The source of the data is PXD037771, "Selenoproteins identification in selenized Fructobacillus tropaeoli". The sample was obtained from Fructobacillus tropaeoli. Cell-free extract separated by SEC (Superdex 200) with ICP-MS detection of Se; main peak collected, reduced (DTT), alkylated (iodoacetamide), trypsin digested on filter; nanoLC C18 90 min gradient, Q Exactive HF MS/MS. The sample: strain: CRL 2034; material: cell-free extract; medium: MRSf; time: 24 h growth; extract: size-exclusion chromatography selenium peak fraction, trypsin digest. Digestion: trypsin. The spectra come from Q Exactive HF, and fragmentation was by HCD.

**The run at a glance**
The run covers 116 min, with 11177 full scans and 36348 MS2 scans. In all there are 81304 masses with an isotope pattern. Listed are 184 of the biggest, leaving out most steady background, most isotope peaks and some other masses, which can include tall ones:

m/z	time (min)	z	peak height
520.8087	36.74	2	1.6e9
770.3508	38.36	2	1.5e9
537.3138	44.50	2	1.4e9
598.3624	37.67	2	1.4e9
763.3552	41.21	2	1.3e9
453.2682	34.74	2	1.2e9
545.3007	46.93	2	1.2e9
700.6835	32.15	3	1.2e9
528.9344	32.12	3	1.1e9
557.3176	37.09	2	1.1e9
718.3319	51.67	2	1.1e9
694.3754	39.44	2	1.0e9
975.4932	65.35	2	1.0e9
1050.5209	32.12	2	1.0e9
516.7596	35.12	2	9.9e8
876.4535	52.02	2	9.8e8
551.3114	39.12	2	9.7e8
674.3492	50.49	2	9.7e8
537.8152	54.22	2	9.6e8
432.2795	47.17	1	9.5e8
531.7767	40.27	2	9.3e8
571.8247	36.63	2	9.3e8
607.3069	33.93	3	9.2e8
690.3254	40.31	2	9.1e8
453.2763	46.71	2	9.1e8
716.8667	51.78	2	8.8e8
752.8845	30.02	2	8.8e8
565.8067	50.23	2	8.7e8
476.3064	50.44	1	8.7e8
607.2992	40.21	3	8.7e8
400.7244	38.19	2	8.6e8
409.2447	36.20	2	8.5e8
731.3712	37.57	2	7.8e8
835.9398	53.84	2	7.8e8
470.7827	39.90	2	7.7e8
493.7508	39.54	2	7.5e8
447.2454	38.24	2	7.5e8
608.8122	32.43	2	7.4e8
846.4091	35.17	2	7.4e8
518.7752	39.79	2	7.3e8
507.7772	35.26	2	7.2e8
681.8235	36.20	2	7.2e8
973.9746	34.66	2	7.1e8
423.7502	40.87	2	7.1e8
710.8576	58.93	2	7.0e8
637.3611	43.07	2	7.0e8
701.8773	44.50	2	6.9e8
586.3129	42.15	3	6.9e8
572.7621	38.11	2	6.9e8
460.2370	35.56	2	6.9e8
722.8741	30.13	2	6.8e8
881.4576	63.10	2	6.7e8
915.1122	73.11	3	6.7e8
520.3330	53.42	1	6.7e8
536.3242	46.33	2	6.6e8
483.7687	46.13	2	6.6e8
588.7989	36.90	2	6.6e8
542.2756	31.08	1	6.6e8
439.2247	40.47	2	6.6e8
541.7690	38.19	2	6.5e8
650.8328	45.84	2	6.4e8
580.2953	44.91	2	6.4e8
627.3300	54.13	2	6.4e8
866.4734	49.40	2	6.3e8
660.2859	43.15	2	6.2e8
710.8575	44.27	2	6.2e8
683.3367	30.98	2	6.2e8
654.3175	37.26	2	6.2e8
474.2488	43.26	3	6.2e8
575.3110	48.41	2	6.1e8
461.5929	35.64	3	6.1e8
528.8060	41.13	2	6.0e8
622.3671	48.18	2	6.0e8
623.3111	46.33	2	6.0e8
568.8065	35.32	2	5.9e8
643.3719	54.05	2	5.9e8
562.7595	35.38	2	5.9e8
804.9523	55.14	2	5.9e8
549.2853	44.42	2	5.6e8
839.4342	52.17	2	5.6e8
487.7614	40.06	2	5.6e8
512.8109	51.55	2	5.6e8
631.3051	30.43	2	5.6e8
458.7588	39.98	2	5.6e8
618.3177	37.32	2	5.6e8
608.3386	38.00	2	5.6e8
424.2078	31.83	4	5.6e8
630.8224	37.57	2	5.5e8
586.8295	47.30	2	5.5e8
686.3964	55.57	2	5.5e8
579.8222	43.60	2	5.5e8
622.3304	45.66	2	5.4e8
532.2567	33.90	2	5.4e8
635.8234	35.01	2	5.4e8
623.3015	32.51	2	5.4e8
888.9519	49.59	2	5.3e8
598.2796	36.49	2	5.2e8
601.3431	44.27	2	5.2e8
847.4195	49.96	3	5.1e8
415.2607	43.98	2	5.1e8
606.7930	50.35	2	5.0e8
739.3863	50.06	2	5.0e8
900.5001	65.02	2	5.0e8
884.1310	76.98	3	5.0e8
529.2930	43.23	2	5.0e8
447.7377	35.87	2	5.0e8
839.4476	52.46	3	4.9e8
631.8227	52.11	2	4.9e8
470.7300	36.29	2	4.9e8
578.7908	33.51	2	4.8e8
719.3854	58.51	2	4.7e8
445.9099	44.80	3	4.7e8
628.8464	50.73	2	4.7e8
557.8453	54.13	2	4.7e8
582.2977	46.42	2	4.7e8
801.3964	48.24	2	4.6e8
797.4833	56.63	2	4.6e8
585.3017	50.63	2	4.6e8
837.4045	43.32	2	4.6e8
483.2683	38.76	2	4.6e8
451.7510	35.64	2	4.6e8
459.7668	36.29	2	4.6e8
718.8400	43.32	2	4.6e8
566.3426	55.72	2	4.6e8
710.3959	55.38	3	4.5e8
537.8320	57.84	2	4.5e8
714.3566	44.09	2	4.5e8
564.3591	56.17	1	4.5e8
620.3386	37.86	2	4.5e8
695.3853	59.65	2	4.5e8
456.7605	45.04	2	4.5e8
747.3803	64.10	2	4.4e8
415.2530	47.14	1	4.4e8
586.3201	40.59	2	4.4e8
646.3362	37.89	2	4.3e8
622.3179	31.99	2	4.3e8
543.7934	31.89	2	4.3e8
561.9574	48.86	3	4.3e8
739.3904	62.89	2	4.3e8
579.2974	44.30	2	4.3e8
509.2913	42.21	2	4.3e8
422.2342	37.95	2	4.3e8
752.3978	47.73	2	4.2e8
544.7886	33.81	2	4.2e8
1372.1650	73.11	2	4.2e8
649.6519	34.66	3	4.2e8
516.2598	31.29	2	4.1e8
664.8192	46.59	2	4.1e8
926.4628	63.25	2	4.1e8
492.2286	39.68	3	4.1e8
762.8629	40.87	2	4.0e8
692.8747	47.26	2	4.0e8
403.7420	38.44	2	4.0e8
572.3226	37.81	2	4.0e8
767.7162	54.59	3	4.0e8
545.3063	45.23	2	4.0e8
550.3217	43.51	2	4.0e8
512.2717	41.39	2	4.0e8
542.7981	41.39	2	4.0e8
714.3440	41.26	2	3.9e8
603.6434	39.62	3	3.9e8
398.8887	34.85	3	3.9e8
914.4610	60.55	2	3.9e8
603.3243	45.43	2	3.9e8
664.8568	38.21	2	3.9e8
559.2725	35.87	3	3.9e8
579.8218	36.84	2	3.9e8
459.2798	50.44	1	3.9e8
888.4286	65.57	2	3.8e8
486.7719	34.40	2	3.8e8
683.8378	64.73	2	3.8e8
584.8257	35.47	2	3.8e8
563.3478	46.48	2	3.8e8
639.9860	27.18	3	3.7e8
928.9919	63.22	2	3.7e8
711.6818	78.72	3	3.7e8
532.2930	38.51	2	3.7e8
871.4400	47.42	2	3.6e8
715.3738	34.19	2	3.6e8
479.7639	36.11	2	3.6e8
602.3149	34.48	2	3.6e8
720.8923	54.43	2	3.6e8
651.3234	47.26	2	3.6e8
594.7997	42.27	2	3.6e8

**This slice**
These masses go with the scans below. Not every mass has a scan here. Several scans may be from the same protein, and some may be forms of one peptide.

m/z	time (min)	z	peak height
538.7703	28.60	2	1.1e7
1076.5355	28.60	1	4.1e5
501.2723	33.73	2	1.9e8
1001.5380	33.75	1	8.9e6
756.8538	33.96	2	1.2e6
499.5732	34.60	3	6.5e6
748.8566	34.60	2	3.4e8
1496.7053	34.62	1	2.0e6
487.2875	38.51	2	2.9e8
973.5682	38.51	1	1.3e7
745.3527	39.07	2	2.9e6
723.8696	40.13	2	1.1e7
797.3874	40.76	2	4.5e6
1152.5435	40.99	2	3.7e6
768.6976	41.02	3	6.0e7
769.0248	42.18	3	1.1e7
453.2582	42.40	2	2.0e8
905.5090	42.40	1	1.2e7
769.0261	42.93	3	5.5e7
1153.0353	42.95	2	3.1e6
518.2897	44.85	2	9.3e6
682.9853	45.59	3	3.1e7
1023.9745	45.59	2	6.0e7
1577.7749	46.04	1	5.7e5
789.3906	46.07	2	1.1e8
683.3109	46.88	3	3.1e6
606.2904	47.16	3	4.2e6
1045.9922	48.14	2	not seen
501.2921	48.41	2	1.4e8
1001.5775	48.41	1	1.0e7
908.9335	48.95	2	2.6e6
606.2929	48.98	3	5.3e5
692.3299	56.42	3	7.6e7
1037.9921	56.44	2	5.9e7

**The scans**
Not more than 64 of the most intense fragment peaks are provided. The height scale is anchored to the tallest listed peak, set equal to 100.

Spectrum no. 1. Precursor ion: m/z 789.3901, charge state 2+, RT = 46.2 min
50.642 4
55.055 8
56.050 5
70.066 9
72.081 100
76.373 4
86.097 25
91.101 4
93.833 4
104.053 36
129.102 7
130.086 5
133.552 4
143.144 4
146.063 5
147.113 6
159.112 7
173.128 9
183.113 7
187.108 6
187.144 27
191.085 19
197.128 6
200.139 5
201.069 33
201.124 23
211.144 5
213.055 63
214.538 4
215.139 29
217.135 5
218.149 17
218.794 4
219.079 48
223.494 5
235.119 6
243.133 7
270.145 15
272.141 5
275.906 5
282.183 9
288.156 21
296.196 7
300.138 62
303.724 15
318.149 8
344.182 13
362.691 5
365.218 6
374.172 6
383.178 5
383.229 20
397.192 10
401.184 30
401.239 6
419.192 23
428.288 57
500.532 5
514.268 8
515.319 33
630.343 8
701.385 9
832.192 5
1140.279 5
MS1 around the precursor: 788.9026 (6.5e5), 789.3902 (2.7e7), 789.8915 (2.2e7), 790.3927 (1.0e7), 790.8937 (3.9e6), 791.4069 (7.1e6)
Proposed peptides:
#1 MSVTLETDADSPIAK	firm, 99%
Source protein: Periplasmic component (OppA) (R53137_KAKDMLNK_01432, A0ABM9N0L3)
Explained peaks: imm P at 70.066, imm V at 72.081, imm L/I at 86.097, imm M at 104.053, y1-H2O+ at 129.102, y1-NH3+ at 130.086, y1+ at 147.113, SV-CO internal at 159.112, SV internal at 187.108, TL-CO internal at 187.144, a2+ at 191.085, TL-H2O internal at 197.128, y2-H2O+ at 200.139, b2-H2O+ at 201.069, y2-NH3+ at 201.124, PI internal at 211.144, TL internal at 215.139, y2+ at 218.149, b2+ at 219.079, LE internal at 243.133, SVT-H2O internal at 270.145, PIA internal at 282.183, SVT internal at 288.156, b3-H2O+ at 300.138, b3+ at 318.149, TLE internal at 344.182, b4-H2O+ at 401.184, SVTL internal at 401.239, b4+ at 419.192, y4+ at 428.288, b5-H2O+ at 514.268, y5+ at 515.319, y6+ at 630.343, y7+ at 701.385

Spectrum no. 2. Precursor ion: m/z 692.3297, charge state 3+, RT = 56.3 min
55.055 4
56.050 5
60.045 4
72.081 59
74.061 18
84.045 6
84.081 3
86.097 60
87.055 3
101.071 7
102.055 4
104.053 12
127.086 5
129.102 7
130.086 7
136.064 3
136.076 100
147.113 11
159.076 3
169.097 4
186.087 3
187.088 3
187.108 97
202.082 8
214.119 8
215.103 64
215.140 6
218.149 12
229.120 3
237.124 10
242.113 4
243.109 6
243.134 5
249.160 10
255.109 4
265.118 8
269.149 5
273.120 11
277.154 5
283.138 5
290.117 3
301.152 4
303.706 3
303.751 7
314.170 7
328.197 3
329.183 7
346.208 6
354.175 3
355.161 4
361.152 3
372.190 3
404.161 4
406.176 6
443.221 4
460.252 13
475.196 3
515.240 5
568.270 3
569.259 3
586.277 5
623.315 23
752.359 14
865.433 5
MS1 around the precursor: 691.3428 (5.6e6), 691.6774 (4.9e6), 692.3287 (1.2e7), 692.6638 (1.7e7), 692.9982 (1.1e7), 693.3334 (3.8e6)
Proposed peptides:
#1 DVVNSAMASATYLEYNQAK	firm, 99%
Source protein: Periplasmic component (OppA) (R53137_KAKDMLNK_01432, A0ABM9N0L3)
Explained peaks: imm S at 60.045, imm V at 72.081, y1++ at 74.061, imm E-H2O at 84.045, imm K-NH3 at 84.081, imm L/I at 86.097, imm N at 87.055, imm Q at 101.071, imm E at 102.055, imm M at 104.053, y1-H2O+ at 129.102, y1-NH3+ at 130.086, imm Y at 136.076, y1+ at 147.113, SA internal at 159.076, a2+ at 187.108, NS internal at 202.082, VN internal at 214.119, b2+ at 215.103, LE-CO internal at 215.140, y2+ at 218.149, TY-CO internal at 237.124, NQ internal at 243.109, LE internal at 243.134, YL-CO internal at 249.160, NSA-H2O internal at 255.109, TY internal at 265.118, NSA internal at 273.120, YL internal at 277.154, VNS-H2O internal at 283.138, SAM internal at 290.117, VNS internal at 301.152, b3+ at 314.170, y3-H2O+ at 328.197, y3-NH3+ at 329.183, y3+ at 346.208, SAMA internal at 361.152, VNSA internal at 372.190, NSAM internal at 404.161, y4-NH3+ at 443.221, y4+ at 460.252, b5+ at 515.240, b6-H2O+ at 568.270, b6-NH3+ at 569.259, b6+ at 586.277, y5+ at 623.315, y6+ at 752.359, y7+ at 865.433

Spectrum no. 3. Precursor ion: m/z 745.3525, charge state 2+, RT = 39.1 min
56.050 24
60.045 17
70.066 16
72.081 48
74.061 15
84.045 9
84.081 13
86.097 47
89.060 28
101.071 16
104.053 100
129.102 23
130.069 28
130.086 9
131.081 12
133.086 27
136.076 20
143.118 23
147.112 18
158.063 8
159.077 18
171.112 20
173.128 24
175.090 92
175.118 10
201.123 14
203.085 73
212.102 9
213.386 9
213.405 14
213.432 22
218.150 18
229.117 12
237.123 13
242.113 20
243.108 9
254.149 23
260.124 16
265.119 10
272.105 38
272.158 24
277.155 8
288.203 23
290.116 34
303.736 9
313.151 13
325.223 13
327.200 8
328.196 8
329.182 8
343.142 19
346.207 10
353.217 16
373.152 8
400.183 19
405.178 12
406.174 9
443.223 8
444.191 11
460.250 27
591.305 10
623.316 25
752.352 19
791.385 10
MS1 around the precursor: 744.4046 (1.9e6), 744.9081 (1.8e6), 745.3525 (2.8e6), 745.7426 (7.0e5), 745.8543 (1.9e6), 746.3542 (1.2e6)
Against scan 2, this peptide measures about 585.28 Da lighter. The peaks in common include that scan's y1+, y2+, y3+, y4+, y5+ and y6+.
Proposed peptides:
#1 MASATYLEYNQAK	firm, 99%
Source protein: Periplasmic component (OppA) (R53137_KAKDMLNK_01432, A0ABM9N0L3)
Explained peaks: imm S at 60.045, imm T at 74.061, imm E-H2O at 84.045, imm K-NH3 at 84.081, imm L/I at 86.097, imm Q at 101.071, imm M at 104.053, y1-H2O+ at 129.102, y1-NH3+ at 130.086, AS-CO internal at 131.081, imm Y at 136.076, y1+ at 147.112, AS internal at 159.077, a2+ at 175.090, y2-NH3+ at 201.123, b2+ at 203.085, y2+ at 218.150, TY-CO internal at 237.123, SAT-H2O internal at 242.113, NQ internal at 243.108, SAT internal at 260.124, TY internal at 265.119, b3-H2O+ at 272.105, YL internal at 277.155, b3+ at 290.116, y3-H2O+ at 328.196, y3-NH3+ at 329.182, b4-H2O+ at 343.142, y3+ at 346.207, YNQ internal at 406.174, y4-NH3+ at 443.223, b5-H2O+ at 444.191, y4+ at 460.250, y5+ at 623.316, y6+ at 752.352

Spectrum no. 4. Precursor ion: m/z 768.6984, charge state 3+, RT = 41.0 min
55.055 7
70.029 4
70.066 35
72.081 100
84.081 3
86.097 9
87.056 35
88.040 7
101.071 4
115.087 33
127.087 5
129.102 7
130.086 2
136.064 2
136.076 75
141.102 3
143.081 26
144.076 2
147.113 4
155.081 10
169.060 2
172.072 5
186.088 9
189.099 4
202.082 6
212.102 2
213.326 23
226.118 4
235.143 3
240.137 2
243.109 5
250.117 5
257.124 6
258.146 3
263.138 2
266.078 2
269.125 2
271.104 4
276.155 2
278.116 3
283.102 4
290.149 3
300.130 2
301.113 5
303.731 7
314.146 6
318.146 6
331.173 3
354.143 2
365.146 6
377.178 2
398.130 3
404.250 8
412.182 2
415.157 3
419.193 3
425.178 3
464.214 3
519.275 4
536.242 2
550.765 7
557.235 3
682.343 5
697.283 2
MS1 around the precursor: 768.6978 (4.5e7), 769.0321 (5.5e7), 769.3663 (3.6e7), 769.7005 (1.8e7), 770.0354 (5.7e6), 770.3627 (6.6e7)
Proposed peptides:
#1 AANGQDLSNYVAPGYTYDKEK	firm, 99%
Source protein: Periplasmic component (OppA) (R53137_KAKDMLNK_01432, A0ABM9N0L3)
Explained peaks: imm P at 70.066, imm V at 72.081, imm K-NH3 at 84.081, imm L/I at 86.097, imm N at 87.056, imm D at 88.040, imm Q at 101.071, a2+ at 115.087, PG-CO internal at 127.087, y1-H2O+ at 129.102, y1-NH3+ at 130.086, imm Y at 136.076, b2+ at 143.081, NG-CO internal at 144.076, y1+ at 147.113, PG internal at 155.081, NG internal at 172.072, AN internal at 186.088, SN internal at 202.082, APG internal at 226.118, YV-CO internal at 235.143, ANG internal at 243.109, NY-CO internal at 250.117, b3+ at 257.124, y2-H2O+ at 258.146, YV internal at 263.138, y2+ at 276.155, NY internal at 278.116, NGQ internal at 300.130, GQD internal at 301.113, b4+ at 314.146, PGY internal at 318.146, SNY internal at 365.146, y3+ at 404.250, NGQD internal at 415.157, PGYT internal at 419.193, b5-NH3+ at 425.178, SNYV internal at 464.214, y4+ at 519.275, y9++ at 550.765, b6+ at 557.235, y5+ at 682.343, PGYTYD internal at 697.283

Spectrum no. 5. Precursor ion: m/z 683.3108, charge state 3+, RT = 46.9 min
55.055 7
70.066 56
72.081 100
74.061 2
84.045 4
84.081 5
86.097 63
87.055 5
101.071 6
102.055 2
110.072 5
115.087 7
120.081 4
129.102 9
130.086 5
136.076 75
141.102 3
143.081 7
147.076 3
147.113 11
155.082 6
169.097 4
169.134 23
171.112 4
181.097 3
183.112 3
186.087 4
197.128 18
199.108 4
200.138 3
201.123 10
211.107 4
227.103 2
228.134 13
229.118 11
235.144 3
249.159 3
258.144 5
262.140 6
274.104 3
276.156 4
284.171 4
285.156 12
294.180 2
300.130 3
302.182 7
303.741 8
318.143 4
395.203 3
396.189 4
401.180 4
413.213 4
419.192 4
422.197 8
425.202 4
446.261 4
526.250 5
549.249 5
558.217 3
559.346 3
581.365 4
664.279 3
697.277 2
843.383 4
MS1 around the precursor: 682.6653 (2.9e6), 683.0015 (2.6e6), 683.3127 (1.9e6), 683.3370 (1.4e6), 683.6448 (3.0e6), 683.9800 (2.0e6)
Proposed peptides:
#1 AAN(deam)GQDLSNYVAPGYTYDK	speculative, 35%
Source protein: Periplasmic component (OppA) (R53137_KAKDMLNK_01432, A0ABM9N0L3), if the peptide is right
Explained peaks: imm P at 70.066, imm V at 72.081, y1++ at 74.061, imm Q-NH3 at 84.045, imm K-NH3 at 84.081, imm L/I at 86.097, imm N at 87.055, imm Q at 101.071, a2+ at 115.087, y1-H2O+ at 129.102, y1-NH3+ at 130.086, imm Y at 136.076, AP-CO internal at 141.102, b2+ at 143.081, y1+ at 147.113, PG internal at 155.082, AP internal at 169.097, VA internal at 171.112, LS-H2O internal at 183.112, GQ internal at 186.087, LS internal at 201.123, DL internal at 229.118, y2+ at 262.140, PGY internal at 318.143, PGYT internal at 419.192, y7++ at 422.197, y3+ at 425.202, y4+ at 526.250, b6+ at 558.217, PGYTYD internal at 697.277, y7+ at 843.383

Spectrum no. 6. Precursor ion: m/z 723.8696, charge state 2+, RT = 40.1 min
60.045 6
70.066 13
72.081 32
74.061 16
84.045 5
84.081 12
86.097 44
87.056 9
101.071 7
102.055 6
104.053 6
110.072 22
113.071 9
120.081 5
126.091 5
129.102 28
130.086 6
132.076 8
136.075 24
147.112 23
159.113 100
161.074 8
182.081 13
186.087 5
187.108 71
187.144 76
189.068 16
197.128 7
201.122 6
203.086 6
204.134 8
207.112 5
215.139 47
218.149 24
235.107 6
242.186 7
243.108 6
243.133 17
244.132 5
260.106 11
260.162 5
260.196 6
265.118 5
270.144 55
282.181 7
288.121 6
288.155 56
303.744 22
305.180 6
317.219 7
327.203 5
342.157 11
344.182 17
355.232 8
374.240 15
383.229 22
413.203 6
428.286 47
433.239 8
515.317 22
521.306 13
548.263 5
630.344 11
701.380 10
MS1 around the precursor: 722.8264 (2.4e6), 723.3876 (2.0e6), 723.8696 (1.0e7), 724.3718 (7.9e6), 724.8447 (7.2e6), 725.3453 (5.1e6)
Relative to scan 1, this peptide measures about 131.04 Da lighter. Recurring here: scan 1's y1+, y2+, y4+, y5+, y6+ and y7+. Shifted by that mass: scan 1's b3+ to 187.108 (b2+ here), b4+ to 288.155 (b3+ here).
Proposed peptides:
#1 SVTLETDADSPIAK	firm, 99%
Source protein: Periplasmic component (OppA) (R53137_KAKDMLNK_01432, A0ABM9N0L3)
Explained peaks: a1+ at 60.045, imm P at 70.066, imm V at 72.081, imm T at 74.061, imm E-H2O at 84.045, imm K-NH3 at 84.081, imm L/I at 86.097, imm E at 102.055, y1-H2O+ at 129.102, y1-NH3+ at 130.086, y1+ at 147.112, a2+ at 159.113, b2+ at 187.108, TL-CO internal at 187.144, TL-H2O internal at 197.128, y2-NH3+ at 201.122, TL internal at 215.139, y2+ at 218.149, LE internal at 243.133, a3+ at 260.162, b3-H2O+ at 270.144, PIA internal at 282.181, b3+ at 288.155, TLE internal at 344.182, b4-H2O+ at 383.229, DSPI internal at 413.203, y4+ at 428.286, y5+ at 515.317, y6+ at 630.344, y7+ at 701.380

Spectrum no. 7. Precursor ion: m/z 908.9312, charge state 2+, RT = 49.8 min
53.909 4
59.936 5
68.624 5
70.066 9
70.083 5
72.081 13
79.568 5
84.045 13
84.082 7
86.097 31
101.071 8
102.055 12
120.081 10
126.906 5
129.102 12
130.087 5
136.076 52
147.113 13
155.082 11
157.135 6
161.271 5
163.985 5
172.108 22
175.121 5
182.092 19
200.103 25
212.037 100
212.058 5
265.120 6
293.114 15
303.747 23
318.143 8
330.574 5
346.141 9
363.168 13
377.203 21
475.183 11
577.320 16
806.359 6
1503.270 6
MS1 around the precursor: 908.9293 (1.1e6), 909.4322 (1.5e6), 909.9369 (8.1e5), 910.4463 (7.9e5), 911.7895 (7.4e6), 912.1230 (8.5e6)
Proposed peptides:
#1 QAYESTFGDQISITEK	good, 90%
Source protein: Periplasmic component (OppA) (R53137_KAKDMLNK_01432, A0ABM9N0L3)
Explained peaks: imm E-H2O at 84.045, imm K-NH3 at 84.082, imm L/I at 86.097, a1+ at 101.071, imm E at 102.055, imm F at 120.081, y1-H2O+ at 129.102, y1-NH3+ at 130.087, imm Y at 136.076, y1+ at 147.113, a2+ at 172.108, b2-H2O+ at 182.092, b2+ at 200.103, YE-CO internal at 265.120, YE internal at 293.114, b3-NH3+ at 346.141, b3+ at 363.168, y3+ at 377.203, b4-NH3+ at 475.183, y5+ at 577.320

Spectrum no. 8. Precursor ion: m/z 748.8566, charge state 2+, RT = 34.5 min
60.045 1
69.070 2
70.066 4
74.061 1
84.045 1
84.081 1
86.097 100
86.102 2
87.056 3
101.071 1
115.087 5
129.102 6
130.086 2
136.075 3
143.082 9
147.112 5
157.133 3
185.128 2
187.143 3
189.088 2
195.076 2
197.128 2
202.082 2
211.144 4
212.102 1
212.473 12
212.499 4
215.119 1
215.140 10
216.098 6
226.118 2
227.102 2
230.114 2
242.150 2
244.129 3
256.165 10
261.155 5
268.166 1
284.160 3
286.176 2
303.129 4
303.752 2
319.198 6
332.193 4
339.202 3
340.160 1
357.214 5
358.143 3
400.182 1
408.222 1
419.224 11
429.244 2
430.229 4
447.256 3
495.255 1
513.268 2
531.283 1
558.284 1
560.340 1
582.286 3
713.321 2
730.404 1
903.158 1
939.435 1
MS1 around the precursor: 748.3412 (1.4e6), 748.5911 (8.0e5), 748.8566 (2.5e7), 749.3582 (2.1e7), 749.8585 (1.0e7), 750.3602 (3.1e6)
Proposed peptides:
#1 AAITNSPEMYSANK	firm, 99%
Source protein: Periplasmic component (OppA) (R53137_KAKDMLNK_01432, A0ABM9N0L3)
Explained peaks: imm S at 60.045, imm P at 70.066, imm T at 74.061, imm E-H2O at 84.045, imm K-NH3 at 84.081, imm L/I at 86.097, imm N at 87.056, a2+ at 115.087, y1-H2O+ at 129.102, y1-NH3+ at 130.086, imm Y at 136.075, b2+ at 143.082, y1+ at 147.112, AI-CO internal at 157.133, AI internal at 185.128, IT-CO internal at 187.143, IT-H2O internal at 197.128, NS internal at 202.082, IT internal at 215.140, TN internal at 216.098, PE internal at 227.102, y2-NH3+ at 244.129, b3+ at 256.165, y2+ at 261.155, AIT-H2O internal at 268.166, AIT internal at 286.176, TNS internal at 303.129, y3+ at 332.193, b4-H2O+ at 339.202, b4+ at 357.214, PEM internal at 358.143, TNSP internal at 400.182, y4+ at 419.224, b6+ at 558.284, y5+ at 582.286, y6+ at 713.321, y8+ at 939.435

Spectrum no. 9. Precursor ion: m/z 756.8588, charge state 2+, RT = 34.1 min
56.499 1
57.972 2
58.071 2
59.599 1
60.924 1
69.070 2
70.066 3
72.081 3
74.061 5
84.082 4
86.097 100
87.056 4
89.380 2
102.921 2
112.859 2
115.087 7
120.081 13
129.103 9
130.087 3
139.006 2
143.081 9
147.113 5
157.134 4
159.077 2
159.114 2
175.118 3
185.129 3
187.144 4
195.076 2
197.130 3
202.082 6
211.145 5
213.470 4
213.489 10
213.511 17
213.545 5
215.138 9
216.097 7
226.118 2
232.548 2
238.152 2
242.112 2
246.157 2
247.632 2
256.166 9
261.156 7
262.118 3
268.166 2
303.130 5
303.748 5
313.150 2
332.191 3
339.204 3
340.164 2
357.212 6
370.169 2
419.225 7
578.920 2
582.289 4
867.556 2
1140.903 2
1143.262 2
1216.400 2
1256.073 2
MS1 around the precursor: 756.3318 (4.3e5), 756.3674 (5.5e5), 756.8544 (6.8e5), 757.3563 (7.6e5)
Compared with scan 8, this peptide measures about 16.00 Da heavier. The peaks in common include that scan's b2+, b3+, b4+, y1+, y2+, y3+, y4+ and y5+.
Proposed peptides:
#1 AAITNSPEM(ox)YSANK	good, 90%
Source protein: Periplasmic component (OppA) (R53137_KAKDMLNK_01432, A0ABM9N0L3)
Explained peaks: imm P at 70.066, imm T at 74.061, imm K-NH3 at 84.082, imm L/I at 86.097, imm N at 87.056, a2+ at 115.087, y1-H2O+ at 129.103, y1-NH3+ at 130.087, b2+ at 143.081, y1+ at 147.113, AI-CO internal at 157.134, SA internal at 159.077, AI internal at 185.129, IT-CO internal at 187.144, IT-H2O internal at 197.130, NS internal at 202.082, IT internal at 215.138, TN internal at 216.097, b3-H2O+ at 238.152, b3+ at 256.166, y2+ at 261.156, TNS internal at 303.130, y3+ at 332.191, b4-H2O+ at 339.204, b4+ at 357.212, y4+ at 419.225, y5+ at 582.289

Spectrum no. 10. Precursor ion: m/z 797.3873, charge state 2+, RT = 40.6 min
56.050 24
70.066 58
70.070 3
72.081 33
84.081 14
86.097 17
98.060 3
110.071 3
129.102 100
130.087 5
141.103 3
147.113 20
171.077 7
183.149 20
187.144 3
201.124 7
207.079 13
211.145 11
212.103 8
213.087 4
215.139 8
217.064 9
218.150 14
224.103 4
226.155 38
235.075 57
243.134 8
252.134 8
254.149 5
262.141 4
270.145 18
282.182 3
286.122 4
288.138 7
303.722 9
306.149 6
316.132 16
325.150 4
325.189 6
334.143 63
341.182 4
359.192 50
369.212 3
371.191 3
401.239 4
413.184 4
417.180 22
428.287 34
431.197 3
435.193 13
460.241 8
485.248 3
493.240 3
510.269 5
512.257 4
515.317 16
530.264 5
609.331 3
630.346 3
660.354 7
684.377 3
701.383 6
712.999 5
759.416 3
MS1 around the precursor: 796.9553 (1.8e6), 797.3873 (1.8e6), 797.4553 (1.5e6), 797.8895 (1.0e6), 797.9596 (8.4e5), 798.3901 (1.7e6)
Compared with scan 1, the neutral mass is about 15.99 Da heavier. The peaks in common include that scan's y1+, y2+, y4+, y5+, y6+ and y7+. Moved by the same mass: scan 1's b2+ to 235.075, b3+ to 334.143, b4+ to 435.193.
Proposed peptides:
#1 M(ox)SVTLETDADSPIAK	firm, 99%
Source protein: Periplasmic component (OppA) (R53137_KAKDMLNK_01432, A0ABM9N0L3)
Explained peaks: imm P at 70.066, imm V at 72.081, imm K-NH3 at 84.081, imm L/I at 86.097, y1-H2O+ at 129.102, y1-NH3+ at 130.087, y1+ at 147.113, b2-CH4SO+ at 171.077, PI-CO internal at 183.149, TL-CO internal at 187.144, y2-NH3+ at 201.124, a2+ at 207.079, PI internal at 211.145, TL internal at 215.139, b2-H2O+ at 217.064, y2+ at 218.150, b2+ at 235.075, LE internal at 243.134, b3-CH4SO+ at 270.145, PIA internal at 282.182, a3+ at 306.149, b3-H2O+ at 316.132, b3+ at 334.143, SPIA internal at 369.212, b4-CH4SO+ at 371.191, SVTL internal at 401.239, b4-H2O+ at 417.180, y4+ at 428.287, b4+ at 435.193, y5+ at 515.317, b5-H2O+ at 530.264, y6+ at 630.346, y7+ at 701.383

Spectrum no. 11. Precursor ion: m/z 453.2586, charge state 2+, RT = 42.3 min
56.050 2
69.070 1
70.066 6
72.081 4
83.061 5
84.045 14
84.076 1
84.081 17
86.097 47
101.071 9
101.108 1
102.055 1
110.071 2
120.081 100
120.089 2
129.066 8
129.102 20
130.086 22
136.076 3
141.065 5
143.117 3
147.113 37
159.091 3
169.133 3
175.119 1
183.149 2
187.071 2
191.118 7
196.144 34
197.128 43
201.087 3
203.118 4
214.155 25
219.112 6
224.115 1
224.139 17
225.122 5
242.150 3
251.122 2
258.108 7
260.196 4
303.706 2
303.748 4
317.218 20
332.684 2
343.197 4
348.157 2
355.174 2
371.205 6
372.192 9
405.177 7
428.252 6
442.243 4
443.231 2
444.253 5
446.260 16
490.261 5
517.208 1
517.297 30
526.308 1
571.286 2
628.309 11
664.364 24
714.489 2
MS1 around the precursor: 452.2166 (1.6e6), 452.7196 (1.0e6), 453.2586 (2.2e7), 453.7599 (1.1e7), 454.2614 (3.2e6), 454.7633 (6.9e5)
Proposed peptides:
#1 QLFAEGIK	firm, 99%
Source protein: Periplasmic component (OppA) (R53137_KAKDMLNK_01432, A0ABM9N0L3)
Explained peaks: imm E-H2O at 84.045, imm K-NH3 at 84.081, imm L/I at 86.097, a1+ at 101.071, imm K at 101.108, imm E at 102.055, imm F at 120.081, y1-H2O+ at 129.102, y1-NH3+ at 130.086, y1+ at 147.113, EG internal at 187.071, FA-CO internal at 191.118, AE internal at 201.087, a2+ at 214.155, FA internal at 219.112, b2-H2O+ at 224.139, b2-NH3+ at 225.122, b2+ at 242.150, AEG internal at 258.108, y2+ at 260.196, y3+ at 317.218, y6++ at 332.684, FAE internal at 348.157, b3-H2O+ at 371.205, b3-NH3+ at 372.192, FAEG internal at 405.177, y4-H2O+ at 428.252, b4-H2O+ at 442.243, b4-NH3+ at 443.231, precursor-H2O++ at 444.253, y4+ at 446.260, y5+ at 517.297, b5-H2O+ at 571.286, b6-H2O+ at 628.309, y6+ at 664.364

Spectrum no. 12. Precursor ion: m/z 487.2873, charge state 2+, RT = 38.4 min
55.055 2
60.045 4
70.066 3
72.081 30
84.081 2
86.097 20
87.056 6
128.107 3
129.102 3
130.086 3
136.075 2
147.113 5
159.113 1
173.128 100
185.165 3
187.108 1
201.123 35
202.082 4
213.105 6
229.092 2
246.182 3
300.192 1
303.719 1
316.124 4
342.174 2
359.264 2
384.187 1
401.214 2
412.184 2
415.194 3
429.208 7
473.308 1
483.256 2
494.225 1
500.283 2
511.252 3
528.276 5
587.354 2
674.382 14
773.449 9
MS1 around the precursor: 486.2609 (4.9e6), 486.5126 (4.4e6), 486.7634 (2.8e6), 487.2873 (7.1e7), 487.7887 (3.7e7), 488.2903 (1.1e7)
Proposed peptides:
#1 SLVSNNLVK	firm, 99%
Source protein: Periplasmic component (OppA) (R53137_KAKDMLNK_01432, A0ABM9N0L3)
Explained peaks: a1+ at 60.045, imm V at 72.081, imm K-NH3 at 84.081, imm L/I at 86.097, imm N at 87.056, y1-H2O+ at 129.102, y1-NH3+ at 130.086, y1+ at 147.113, VS-CO internal at 159.113, a2+ at 173.128, VS internal at 187.108, b2+ at 201.123, SN internal at 202.082, NN internal at 229.092, y2+ at 246.182, b3+ at 300.192, SNN internal at 316.124, NNL internal at 342.174, y3+ at 359.264, VSNN internal at 415.194, SNNL internal at 429.208, y4+ at 473.308, b5-H2O+ at 483.256, y5+ at 587.354, y6+ at 674.382, y7+ at 773.449

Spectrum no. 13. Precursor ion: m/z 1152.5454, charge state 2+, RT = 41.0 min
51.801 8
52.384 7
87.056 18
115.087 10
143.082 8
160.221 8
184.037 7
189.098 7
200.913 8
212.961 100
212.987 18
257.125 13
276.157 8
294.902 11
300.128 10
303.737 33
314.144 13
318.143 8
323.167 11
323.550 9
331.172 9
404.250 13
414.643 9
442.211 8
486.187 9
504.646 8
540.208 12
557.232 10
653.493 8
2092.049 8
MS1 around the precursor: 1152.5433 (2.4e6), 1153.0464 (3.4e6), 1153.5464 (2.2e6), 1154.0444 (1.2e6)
Same neutral mass as scan 4, at another charge and at about the same time. Recurring here: that scan's b2+, b3+, b4+, b6+, y2+ and y3+.
Proposed peptides:
#1 AANGQDLSNYVAPGYTYDKEK	good, 90%
Source protein: Periplasmic component (OppA) (R53137_KAKDMLNK_01432, A0ABM9N0L3)
Explained peaks: imm N at 87.056, a2+ at 115.087, b2+ at 143.082, b3+ at 257.125, y2+ at 276.157, NGQ internal at 300.128, b4+ at 314.144, PGY internal at 318.143, y3+ at 404.250, b6-NH3+ at 540.208, b6+ at 557.232

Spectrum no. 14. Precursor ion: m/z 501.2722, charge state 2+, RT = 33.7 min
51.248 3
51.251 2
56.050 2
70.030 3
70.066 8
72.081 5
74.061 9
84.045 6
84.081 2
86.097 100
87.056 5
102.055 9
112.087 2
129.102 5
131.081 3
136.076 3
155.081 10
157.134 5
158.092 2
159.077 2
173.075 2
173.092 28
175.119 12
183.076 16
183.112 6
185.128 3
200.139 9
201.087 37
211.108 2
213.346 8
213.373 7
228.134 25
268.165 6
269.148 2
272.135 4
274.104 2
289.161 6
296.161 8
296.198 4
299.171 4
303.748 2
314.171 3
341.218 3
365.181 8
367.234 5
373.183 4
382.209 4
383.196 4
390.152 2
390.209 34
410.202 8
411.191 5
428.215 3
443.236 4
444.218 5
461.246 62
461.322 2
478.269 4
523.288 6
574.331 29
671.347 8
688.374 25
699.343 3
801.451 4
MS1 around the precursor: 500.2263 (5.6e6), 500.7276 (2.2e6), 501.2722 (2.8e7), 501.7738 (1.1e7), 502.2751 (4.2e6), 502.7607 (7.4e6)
Proposed peptides:
#1 EALNLATNR	firm, 99%
Source protein: Periplasmic component (OppA) (R53137_KAKDMLNK_01432, A0ABM9N0L3)
Explained peaks: imm T at 74.061, imm E-H2O at 84.045, imm L/I at 86.097, imm N at 87.056, a1+ at 102.055, imm R-NH3 at 112.087, AL-CO internal at 157.134, y1-NH3+ at 158.092, a2+ at 173.092, y1+ at 175.119, b2-H2O+ at 183.076, AL internal at 185.128, LN-CO internal at 200.139, b2+ at 201.087, LN internal at 228.134, y2-NH3+ at 272.135, y2+ at 289.161, b3-H2O+ at 296.161, ALN internal at 299.171, b3+ at 314.171, LNL internal at 341.218, y3-NH3+ at 373.183, y3+ at 390.209, b4-H2O+ at 410.202, b4-NH3+ at 411.191, b4+ at 428.215, y4-H2O+ at 443.236, y4-NH3+ at 444.218, y4+ at 461.246, b5-H2O+ at 523.288, y5+ at 574.331, y6-NH3+ at 671.347, y6+ at 688.374, y7+ at 801.451

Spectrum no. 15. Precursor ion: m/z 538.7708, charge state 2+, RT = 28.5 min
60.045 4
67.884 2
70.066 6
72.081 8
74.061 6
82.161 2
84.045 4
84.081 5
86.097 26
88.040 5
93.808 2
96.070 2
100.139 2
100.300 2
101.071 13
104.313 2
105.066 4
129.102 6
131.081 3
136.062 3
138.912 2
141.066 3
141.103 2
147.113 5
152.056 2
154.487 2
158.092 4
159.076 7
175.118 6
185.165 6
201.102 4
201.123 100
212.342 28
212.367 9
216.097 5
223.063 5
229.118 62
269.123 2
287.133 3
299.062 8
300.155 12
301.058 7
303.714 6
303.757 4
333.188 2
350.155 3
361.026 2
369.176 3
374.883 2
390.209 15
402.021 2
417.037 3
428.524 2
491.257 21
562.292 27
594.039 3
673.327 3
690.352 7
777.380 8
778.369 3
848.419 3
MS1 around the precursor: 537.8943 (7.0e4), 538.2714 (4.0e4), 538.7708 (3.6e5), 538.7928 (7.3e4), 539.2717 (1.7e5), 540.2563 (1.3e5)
Proposed peptides:
#1 DLASQATGGTR	firm, 99%
Source protein: Periplasmic component (OppA) (R53137_KAKDMLNK_01432, A0ABM9N0L3)
Explained peaks: imm S at 60.045, imm T at 74.061, imm Q-NH3 at 84.045, imm L/I at 86.097, a1+ at 88.040, imm Q at 101.071, AS-CO internal at 131.081, AS-H2O internal at 141.066, y1-NH3+ at 158.092, AS internal at 159.076, y1+ at 175.118, a2+ at 201.123, SQ internal at 216.097, b2+ at 229.118, ASQ-H2O internal at 269.123, ASQ internal at 287.133, b3+ at 300.155, y3+ at 333.188, b4-H2O+ at 369.176, y4+ at 390.209, y5+ at 491.257, y6+ at 562.292, y7-NH3+ at 673.327, y7+ at 690.352, y8+ at 777.380, y9+ at 848.419

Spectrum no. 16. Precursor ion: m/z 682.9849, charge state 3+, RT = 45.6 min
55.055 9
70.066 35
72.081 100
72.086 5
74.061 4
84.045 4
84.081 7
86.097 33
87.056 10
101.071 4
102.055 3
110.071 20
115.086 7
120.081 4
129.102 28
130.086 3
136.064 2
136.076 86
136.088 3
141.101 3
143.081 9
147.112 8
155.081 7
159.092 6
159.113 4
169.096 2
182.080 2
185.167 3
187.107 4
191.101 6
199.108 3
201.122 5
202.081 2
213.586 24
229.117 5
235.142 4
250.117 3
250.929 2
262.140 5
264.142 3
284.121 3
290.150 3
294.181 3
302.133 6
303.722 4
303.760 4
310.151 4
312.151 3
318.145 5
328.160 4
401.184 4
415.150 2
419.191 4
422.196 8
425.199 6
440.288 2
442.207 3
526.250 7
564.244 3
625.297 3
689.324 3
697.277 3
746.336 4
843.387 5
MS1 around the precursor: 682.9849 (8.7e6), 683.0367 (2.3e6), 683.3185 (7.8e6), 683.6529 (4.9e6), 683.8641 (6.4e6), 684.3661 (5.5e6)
Against scan 4, the neutral mass is about 257.14 Da lighter. The peaks in common include scan 4's b2+ and y1+. Shifted by that mass, divided by the ion's charge: that scan's y4+ to 262.140 (y2+ here), y5+ to 425.199 (y3+ here), y9++ to 422.196 (y7++ here).
Proposed peptides:
#1 AANGQDLSNYVAPGYTYDK	firm, 99%
Source protein: Periplasmic component (OppA) (R53137_KAKDMLNK_01432, A0ABM9N0L3)
Explained peaks: imm P at 70.066, imm V at 72.081, y1++ at 74.061, imm Q-NH3 at 84.045, imm K-NH3 at 84.081, imm L/I at 86.097, imm N at 87.056, imm Q at 101.071, a2+ at 115.086, y1-H2O+ at 129.102, y1-NH3+ at 130.086, imm Y at 136.076, AP-CO internal at 141.101, b2+ at 143.081, y1+ at 147.112, PG internal at 155.081, AP internal at 169.096, LS internal at 201.122, SN internal at 202.081, DL internal at 229.117, y2+ at 262.140, PGY internal at 318.145, PGYT internal at 419.191, y7++ at 422.196, y3+ at 425.199, b5+ at 442.207, y4+ at 526.250, y5+ at 689.324, y6+ at 746.336, y7+ at 843.387

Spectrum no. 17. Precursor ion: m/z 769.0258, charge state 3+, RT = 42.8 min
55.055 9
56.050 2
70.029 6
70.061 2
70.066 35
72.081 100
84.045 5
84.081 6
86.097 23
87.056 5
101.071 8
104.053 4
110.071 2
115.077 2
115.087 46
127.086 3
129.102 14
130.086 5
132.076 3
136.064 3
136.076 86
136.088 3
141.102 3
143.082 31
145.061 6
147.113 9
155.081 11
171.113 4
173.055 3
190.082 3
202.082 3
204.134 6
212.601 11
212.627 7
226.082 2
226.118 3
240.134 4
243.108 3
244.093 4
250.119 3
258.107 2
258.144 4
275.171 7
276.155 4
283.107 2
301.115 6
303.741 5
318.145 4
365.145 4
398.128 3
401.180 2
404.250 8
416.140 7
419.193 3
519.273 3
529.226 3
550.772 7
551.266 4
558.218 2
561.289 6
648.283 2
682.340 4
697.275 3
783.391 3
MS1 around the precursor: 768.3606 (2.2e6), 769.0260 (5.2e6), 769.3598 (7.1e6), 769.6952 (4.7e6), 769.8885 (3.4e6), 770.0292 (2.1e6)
Against scan 13, this peptide measures about 0.98 Da heavier. Recurring here: that scan's b2+, y2+ and y3+. Shifted by that mass: that scan's b3+ to 258.107, b6+ to 558.218.
Proposed peptides:
#1 AAN(deam)GQDLSNYVAPGYTYDKEK	firm, 98%
Source protein: Periplasmic component (OppA) (R53137_KAKDMLNK_01432, A0ABM9N0L3)
Explained peaks: imm P at 70.066, imm V at 72.081, imm E-H2O at 84.045, imm K-NH3 at 84.081, imm L/I at 86.097, imm N at 87.056, imm Q at 101.071, a2+ at 115.087, PG-CO internal at 127.086, y1-H2O+ at 129.102, y1-NH3+ at 130.086, imm Y at 136.076, b2+ at 143.082, N(deam)G-CO internal at 145.061, y1+ at 147.113, PG internal at 155.081, VA internal at 171.113, N(deam)G internal at 173.055, SN internal at 202.082, APG internal at 226.118, QD internal at 244.093, b3+ at 258.107, y2-H2O+ at 258.144, y2+ at 276.155, N(deam)GQ internal at 301.115, PGY internal at 318.145, SNY internal at 365.145, y3+ at 404.250, N(deam)GQD internal at 416.140, PGYT internal at 419.193, y4+ at 519.273, y9++ at 550.772, b6+ at 558.218, y5+ at 682.340, y6+ at 783.391

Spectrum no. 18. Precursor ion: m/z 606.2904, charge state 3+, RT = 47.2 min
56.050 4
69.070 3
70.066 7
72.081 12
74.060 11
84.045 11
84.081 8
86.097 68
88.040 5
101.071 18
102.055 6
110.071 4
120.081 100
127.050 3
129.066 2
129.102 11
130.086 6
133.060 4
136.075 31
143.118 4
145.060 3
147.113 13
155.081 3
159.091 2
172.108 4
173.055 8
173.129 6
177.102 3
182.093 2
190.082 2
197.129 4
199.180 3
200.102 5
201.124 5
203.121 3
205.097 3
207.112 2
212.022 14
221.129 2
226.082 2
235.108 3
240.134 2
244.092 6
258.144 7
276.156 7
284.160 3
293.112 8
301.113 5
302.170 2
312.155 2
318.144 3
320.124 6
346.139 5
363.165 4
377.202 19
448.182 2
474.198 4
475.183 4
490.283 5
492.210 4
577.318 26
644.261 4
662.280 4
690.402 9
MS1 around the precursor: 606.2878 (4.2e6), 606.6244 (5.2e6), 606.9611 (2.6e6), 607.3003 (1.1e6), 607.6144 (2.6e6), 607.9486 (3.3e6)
The same neutral mass as scan 7, at another charge, but 3 min earlier. Shared peaks include scan 7's b2+, b3+, y1+, y3+ and y5+.
Proposed peptides:
#1 QAYESTFGDQISITEK	firm, 99%
Source protein: Periplasmic component (OppA) (R53137_KAKDMLNK_01432, A0ABM9N0L3)
Explained peaks: y1++ at 74.060, imm E-H2O at 84.045, imm K-NH3 at 84.081, imm L/I at 86.097, imm D at 88.040, a1+ at 101.071, imm E at 102.055, imm F at 120.081, y1-H2O+ at 129.102, y1-NH3+ at 130.086, imm Y at 136.075, GD-CO internal at 145.060, y1+ at 147.113, a2+ at 172.108, GD internal at 173.055, IS-CO internal at 173.129, FG-CO internal at 177.102, b2-H2O+ at 182.093, b2+ at 200.102, IS internal at 201.124, FG internal at 205.097, AY-CO internal at 207.112, AY internal at 235.108, DQ internal at 244.092, y2-H2O+ at 258.144, y2+ at 276.156, SIT-H2O internal at 284.160, YE internal at 293.112, GDQ internal at 301.113, SIT internal at 302.170, FGD internal at 320.124, b3-NH3+ at 346.139, b3+ at 363.165, y3+ at 377.202, FGDQ internal at 448.182, b4-H2O+ at 474.198, b4-NH3+ at 475.183, y4+ at 490.283, b4+ at 492.210, y5+ at 577.318, b6-H2O+ at 662.280, y6+ at 690.402

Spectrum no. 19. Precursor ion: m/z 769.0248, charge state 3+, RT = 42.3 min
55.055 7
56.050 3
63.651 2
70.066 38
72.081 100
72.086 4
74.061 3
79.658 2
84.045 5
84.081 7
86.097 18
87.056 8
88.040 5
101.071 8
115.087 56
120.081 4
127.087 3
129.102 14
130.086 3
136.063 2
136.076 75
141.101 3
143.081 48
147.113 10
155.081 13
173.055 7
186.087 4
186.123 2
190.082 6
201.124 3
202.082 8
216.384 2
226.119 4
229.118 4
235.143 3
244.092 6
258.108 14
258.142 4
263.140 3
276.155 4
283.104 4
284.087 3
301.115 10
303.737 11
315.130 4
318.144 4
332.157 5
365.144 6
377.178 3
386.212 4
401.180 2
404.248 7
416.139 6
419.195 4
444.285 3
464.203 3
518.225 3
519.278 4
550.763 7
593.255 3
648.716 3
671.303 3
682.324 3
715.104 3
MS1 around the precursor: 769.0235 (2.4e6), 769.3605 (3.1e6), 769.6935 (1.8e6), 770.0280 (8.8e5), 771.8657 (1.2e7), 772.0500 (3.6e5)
The same precursor as scan 17 and at about the same time. Shared peaks include scan 17's b2+, b3+, y1+, y2+, y3+, y4+ and y9++.
Proposed peptides:
#1 AAN(deam)GQDLSNYVAPGYTYDKEK	fair, 75%
Source protein: Periplasmic component (OppA) (R53137_KAKDMLNK_01432, A0ABM9N0L3), if the peptide is right
Explained peaks: imm P at 70.066, imm V at 72.081, y1++ at 74.061, imm E-H2O at 84.045, imm K-NH3 at 84.081, imm L/I at 86.097, imm N at 87.056, imm D at 88.040, imm Q at 101.071, a2+ at 115.087, PG-CO internal at 127.087, y1-H2O+ at 129.102, y1-NH3+ at 130.086, imm Y at 136.076, b2+ at 143.081, y1+ at 147.113, PG internal at 155.081, N(deam)G internal at 173.055, GQ internal at 186.087, LS internal at 201.124, SN internal at 202.082, APG internal at 226.119, DL internal at 229.118, YV-CO internal at 235.143, QD internal at 244.092, b3+ at 258.108, y2-H2O+ at 258.142, YV internal at 263.140, y2+ at 276.155, N(deam)GQ internal at 301.115, b4+ at 315.130, PGY internal at 318.144, SNY internal at 365.144, NYV internal at 377.178, y3+ at 404.248, N(deam)GQD internal at 416.139, PGYT internal at 419.195, y4+ at 519.278, y9++ at 550.763, b7+ at 671.303

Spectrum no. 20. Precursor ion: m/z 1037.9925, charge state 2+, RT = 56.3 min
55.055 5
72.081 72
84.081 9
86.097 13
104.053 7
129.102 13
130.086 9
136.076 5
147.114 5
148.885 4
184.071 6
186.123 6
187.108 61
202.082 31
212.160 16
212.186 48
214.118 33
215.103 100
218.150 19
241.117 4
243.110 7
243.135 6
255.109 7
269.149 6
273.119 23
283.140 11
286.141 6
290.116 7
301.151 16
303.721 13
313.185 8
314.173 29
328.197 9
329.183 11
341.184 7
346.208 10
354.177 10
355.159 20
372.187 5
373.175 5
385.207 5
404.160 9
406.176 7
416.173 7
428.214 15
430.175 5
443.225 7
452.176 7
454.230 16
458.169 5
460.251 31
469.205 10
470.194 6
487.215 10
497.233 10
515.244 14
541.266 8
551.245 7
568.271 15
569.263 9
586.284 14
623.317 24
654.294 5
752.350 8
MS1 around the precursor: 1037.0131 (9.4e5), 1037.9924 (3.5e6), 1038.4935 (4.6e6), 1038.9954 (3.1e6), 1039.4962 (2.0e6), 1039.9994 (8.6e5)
Same neutral mass as scan 2, in a different charge state and at about the same time. Shared peaks include scan 2's b5+, b6+, y1+, y2+, y3+, y4+, y5+ and y6+.
Proposed peptides:
#1 DVVNSAMASATYLEYNQAK	firm, 99%
Source protein: Periplasmic component (OppA) (R53137_KAKDMLNK_01432, A0ABM9N0L3)
Explained peaks: imm V at 72.081, imm K-NH3 at 84.081, imm L/I at 86.097, imm M at 104.053, y1-H2O+ at 129.102, y1-NH3+ at 130.086, imm Y at 136.076, y1+ at 147.114, NS-H2O internal at 184.071, VN-CO internal at 186.123, a2+ at 187.108, NS internal at 202.082, VN internal at 214.118, b2+ at 215.103, y2+ at 218.150, NQ internal at 243.110, LE internal at 243.135, NSA-H2O internal at 255.109, NSA internal at 273.119, VNS-H2O internal at 283.140, SAM internal at 290.116, VNS internal at 301.151, VVN internal at 313.185, b3+ at 314.173, y3-H2O+ at 328.197, y3-NH3+ at 329.183, y3+ at 346.208, VNSA internal at 372.187, NSAM internal at 404.160, b4+ at 428.214, y4-NH3+ at 443.225, y4+ at 460.251, b5-H2O+ at 497.233, b5+ at 515.244, b6-H2O+ at 568.271, b6-NH3+ at 569.263, b6+ at 586.284, y5+ at 623.317, y6+ at 752.350

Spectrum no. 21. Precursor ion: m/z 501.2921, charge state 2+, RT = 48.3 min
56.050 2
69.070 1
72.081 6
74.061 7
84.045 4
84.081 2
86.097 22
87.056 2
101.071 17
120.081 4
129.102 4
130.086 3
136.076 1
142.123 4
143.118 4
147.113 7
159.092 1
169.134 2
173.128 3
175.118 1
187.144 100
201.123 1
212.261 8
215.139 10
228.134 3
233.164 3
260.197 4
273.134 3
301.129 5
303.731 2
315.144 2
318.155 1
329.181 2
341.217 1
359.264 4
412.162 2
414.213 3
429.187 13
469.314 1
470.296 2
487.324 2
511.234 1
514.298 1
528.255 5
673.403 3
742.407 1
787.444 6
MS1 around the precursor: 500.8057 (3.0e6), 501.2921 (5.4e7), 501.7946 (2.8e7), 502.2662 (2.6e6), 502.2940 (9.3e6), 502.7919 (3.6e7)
Proposed peptides:
#1 TINWQVIK	firm, 99%
Source protein: Periplasmic component (OppA) (R53137_KAKDMLNK_01432, A0ABM9N0L3)
Explained peaks: imm V at 72.081, a1+ at 74.061, imm Q-NH3 at 84.045, imm K-NH3 at 84.081, imm L/I at 86.097, imm N at 87.056, imm Q at 101.071, y1-H2O+ at 129.102, y1-NH3+ at 130.086, y1+ at 147.113, imm W at 159.092, a2+ at 187.144, b2+ at 215.139, IN internal at 228.134, y2+ at 260.197, NW-CO internal at 273.134, NW internal at 301.129, WQ internal at 315.144, b3+ at 329.181, QVI internal at 341.217, y3+ at 359.264, INW internal at 414.213, NWQ internal at 429.187, y4-H2O+ at 469.314, y4-NH3+ at 470.296, y4+ at 487.324, NWQV internal at 528.255, y5+ at 673.403, y6+ at 787.444

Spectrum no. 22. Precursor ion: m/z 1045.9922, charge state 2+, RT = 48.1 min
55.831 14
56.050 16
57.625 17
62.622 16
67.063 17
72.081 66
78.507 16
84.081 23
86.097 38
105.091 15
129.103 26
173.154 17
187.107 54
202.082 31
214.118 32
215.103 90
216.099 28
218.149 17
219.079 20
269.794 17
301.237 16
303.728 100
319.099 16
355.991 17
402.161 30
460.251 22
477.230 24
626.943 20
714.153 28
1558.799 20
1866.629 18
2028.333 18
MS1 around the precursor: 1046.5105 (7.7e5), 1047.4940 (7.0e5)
Relative to scan 20, the neutral mass is about 16.00 Da heavier. The peaks in common include scan 20's b2+, y2+ and y4+.
Proposed peptides:
#1 DVVNSAM(ox)ASATYLEYNQAK	tentative, 60%
Source protein: Periplasmic component (OppA) (R53137_KAKDMLNK_01432, A0ABM9N0L3), if the peptide is right
Explained peaks: imm V at 72.081, imm K-NH3 at 84.081, imm L/I at 86.097, y1-H2O+ at 129.103, a2+ at 187.107, b2+ at 215.103, y2+ at 218.149, y4+ at 460.251

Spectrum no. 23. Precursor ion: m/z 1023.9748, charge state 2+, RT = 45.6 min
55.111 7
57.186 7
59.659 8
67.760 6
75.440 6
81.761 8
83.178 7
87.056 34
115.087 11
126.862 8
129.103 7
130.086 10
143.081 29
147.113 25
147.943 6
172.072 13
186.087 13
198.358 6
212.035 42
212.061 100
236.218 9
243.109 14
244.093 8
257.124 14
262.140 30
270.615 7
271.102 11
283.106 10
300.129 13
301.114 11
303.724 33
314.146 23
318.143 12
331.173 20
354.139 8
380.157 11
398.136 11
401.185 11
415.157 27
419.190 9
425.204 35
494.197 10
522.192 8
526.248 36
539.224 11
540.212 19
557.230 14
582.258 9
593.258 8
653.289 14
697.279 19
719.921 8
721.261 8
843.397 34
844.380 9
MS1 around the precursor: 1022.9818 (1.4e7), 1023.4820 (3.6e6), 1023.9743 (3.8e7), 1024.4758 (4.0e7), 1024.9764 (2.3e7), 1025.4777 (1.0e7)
The same neutral mass as scan 16, at another charge and at about the same time. Recurring here: that scan's b2+, y1+, y2+, y3+, y4+ and y7+.
Proposed peptides:
#1 AANGQDLSNYVAPGYTYDK	firm, 99%
Source protein: Periplasmic component (OppA) (R53137_KAKDMLNK_01432, A0ABM9N0L3)
Explained peaks: imm N at 87.056, a2+ at 115.087, y1-H2O+ at 129.103, y1-NH3+ at 130.086, b2+ at 143.081, y1+ at 147.113, ANG internal at 243.109, b3+ at 257.124, y2+ at 262.140, NGQ internal at 300.129, GQD internal at 301.114, b4+ at 314.146, PGY internal at 318.143, NGQD internal at 415.157, PGYT internal at 419.190, y3+ at 425.204, y4+ at 526.248, b6-H2O+ at 539.224, b6-NH3+ at 540.212, b6+ at 557.230, PGYTY internal at 582.258, b7-NH3+ at 653.289, PGYTYD internal at 697.279, y7+ at 843.397

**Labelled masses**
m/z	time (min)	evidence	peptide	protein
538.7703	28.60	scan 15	DLASQATGGTR	Periplasmic component (OppA) (A0ABM9N0L3)
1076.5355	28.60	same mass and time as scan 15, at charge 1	DLASQATGGTR	Periplasmic component (OppA) (A0ABM9N0L3)
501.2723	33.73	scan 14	EALNLATNR	Periplasmic component (OppA) (A0ABM9N0L3)
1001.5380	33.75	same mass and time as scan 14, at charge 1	EALNLATNR	Periplasmic component (OppA) (A0ABM9N0L3)
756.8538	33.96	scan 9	AAITNSPEM(ox)YSANK	Periplasmic component (OppA) (A0ABM9N0L3)
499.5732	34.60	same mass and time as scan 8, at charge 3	AAITNSPEMYSANK	Periplasmic component (OppA) (A0ABM9N0L3)
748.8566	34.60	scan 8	AAITNSPEMYSANK	Periplasmic component (OppA) (A0ABM9N0L3)
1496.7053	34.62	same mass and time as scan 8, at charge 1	AAITNSPEMYSANK	Periplasmic component (OppA) (A0ABM9N0L3)
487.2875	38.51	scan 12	SLVSNNLVK	Periplasmic component (OppA) (A0ABM9N0L3)
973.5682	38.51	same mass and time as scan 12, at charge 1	SLVSNNLVK	Periplasmic component (OppA) (A0ABM9N0L3)
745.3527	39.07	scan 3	MASATYLEYNQAK	Periplasmic component (OppA) (A0ABM9N0L3)
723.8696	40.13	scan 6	SVTLETDADSPIAK	Periplasmic component (OppA) (A0ABM9N0L3)
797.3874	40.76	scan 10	M(ox)SVTLETDADSPIAK	Periplasmic component (OppA) (A0ABM9N0L3)
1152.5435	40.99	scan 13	AANGQDLSNYVAPGYTYDKEK	Periplasmic component (OppA) (A0ABM9N0L3)
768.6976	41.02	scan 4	AANGQDLSNYVAPGYTYDKEK	Periplasmic component (OppA) (A0ABM9N0L3)
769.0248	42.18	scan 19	AAN(deam)GQDLSNYVAPGYTYDKEK (uncertain)	Periplasmic component (OppA) (A0ABM9N0L3), if the peptide is right
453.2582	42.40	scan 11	QLFAEGIK	Periplasmic component (OppA) (A0ABM9N0L3)
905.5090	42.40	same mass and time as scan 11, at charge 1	QLFAEGIK	Periplasmic component (OppA) (A0ABM9N0L3)
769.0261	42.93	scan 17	AAN(deam)GQDLSNYVAPGYTYDKEK	Periplasmic component (OppA) (A0ABM9N0L3)
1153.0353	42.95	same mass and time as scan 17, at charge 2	AAN(deam)GQDLSNYVAPGYTYDKEK	Periplasmic component (OppA) (A0ABM9N0L3)
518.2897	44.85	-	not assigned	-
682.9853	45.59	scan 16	AANGQDLSNYVAPGYTYDK	Periplasmic component (OppA) (A0ABM9N0L3)
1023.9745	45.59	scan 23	AANGQDLSNYVAPGYTYDK	Periplasmic component (OppA) (A0ABM9N0L3)
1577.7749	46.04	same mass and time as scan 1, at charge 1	MSVTLETDADSPIAK	Periplasmic component (OppA) (A0ABM9N0L3)
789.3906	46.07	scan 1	MSVTLETDADSPIAK	Periplasmic component (OppA) (A0ABM9N0L3)
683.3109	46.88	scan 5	AAN(deam)GQDLSNYVAPGYTYDK (only a guess)	Periplasmic component (OppA) (A0ABM9N0L3), if the peptide is right
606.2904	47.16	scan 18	QAYESTFGDQISITEK	Periplasmic component (OppA) (A0ABM9N0L3)
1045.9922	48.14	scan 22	DVVNSAM(ox)ASATYLEYNQAK (uncertain)	Periplasmic component (OppA) (A0ABM9N0L3), if the peptide is right
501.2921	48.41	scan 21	TINWQVIK	Periplasmic component (OppA) (A0ABM9N0L3)
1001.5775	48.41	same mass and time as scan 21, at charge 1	TINWQVIK	Periplasmic component (OppA) (A0ABM9N0L3)
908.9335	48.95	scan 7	QAYESTFGDQISITEK	Periplasmic component (OppA) (A0ABM9N0L3)
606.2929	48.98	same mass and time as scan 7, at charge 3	QAYESTFGDQISITEK	Periplasmic component (OppA) (A0ABM9N0L3)
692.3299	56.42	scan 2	DVVNSAMASATYLEYNQAK	Periplasmic component (OppA) (A0ABM9N0L3)
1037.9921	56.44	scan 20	DVVNSAMASATYLEYNQAK	Periplasmic component (OppA) (A0ABM9N0L3)

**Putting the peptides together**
- Scans 1, 2, 3, 4, 6, 7, 8, 9, 10, 11, 12, 13, 14, 15, 16, 17, 18, 20, 21 and 23: 13 peptides of Periplasmic component (OppA) (R53137_KAKDMLNK_01432, A0ABM9N0L3). These scans cover residues 243-250, 267-280, 284-302, 313-321, 323-333, 338-367, 370-377, 384-398 and 406-421 of its 546 residues. Scans 5, 19 and 22 may belong here too.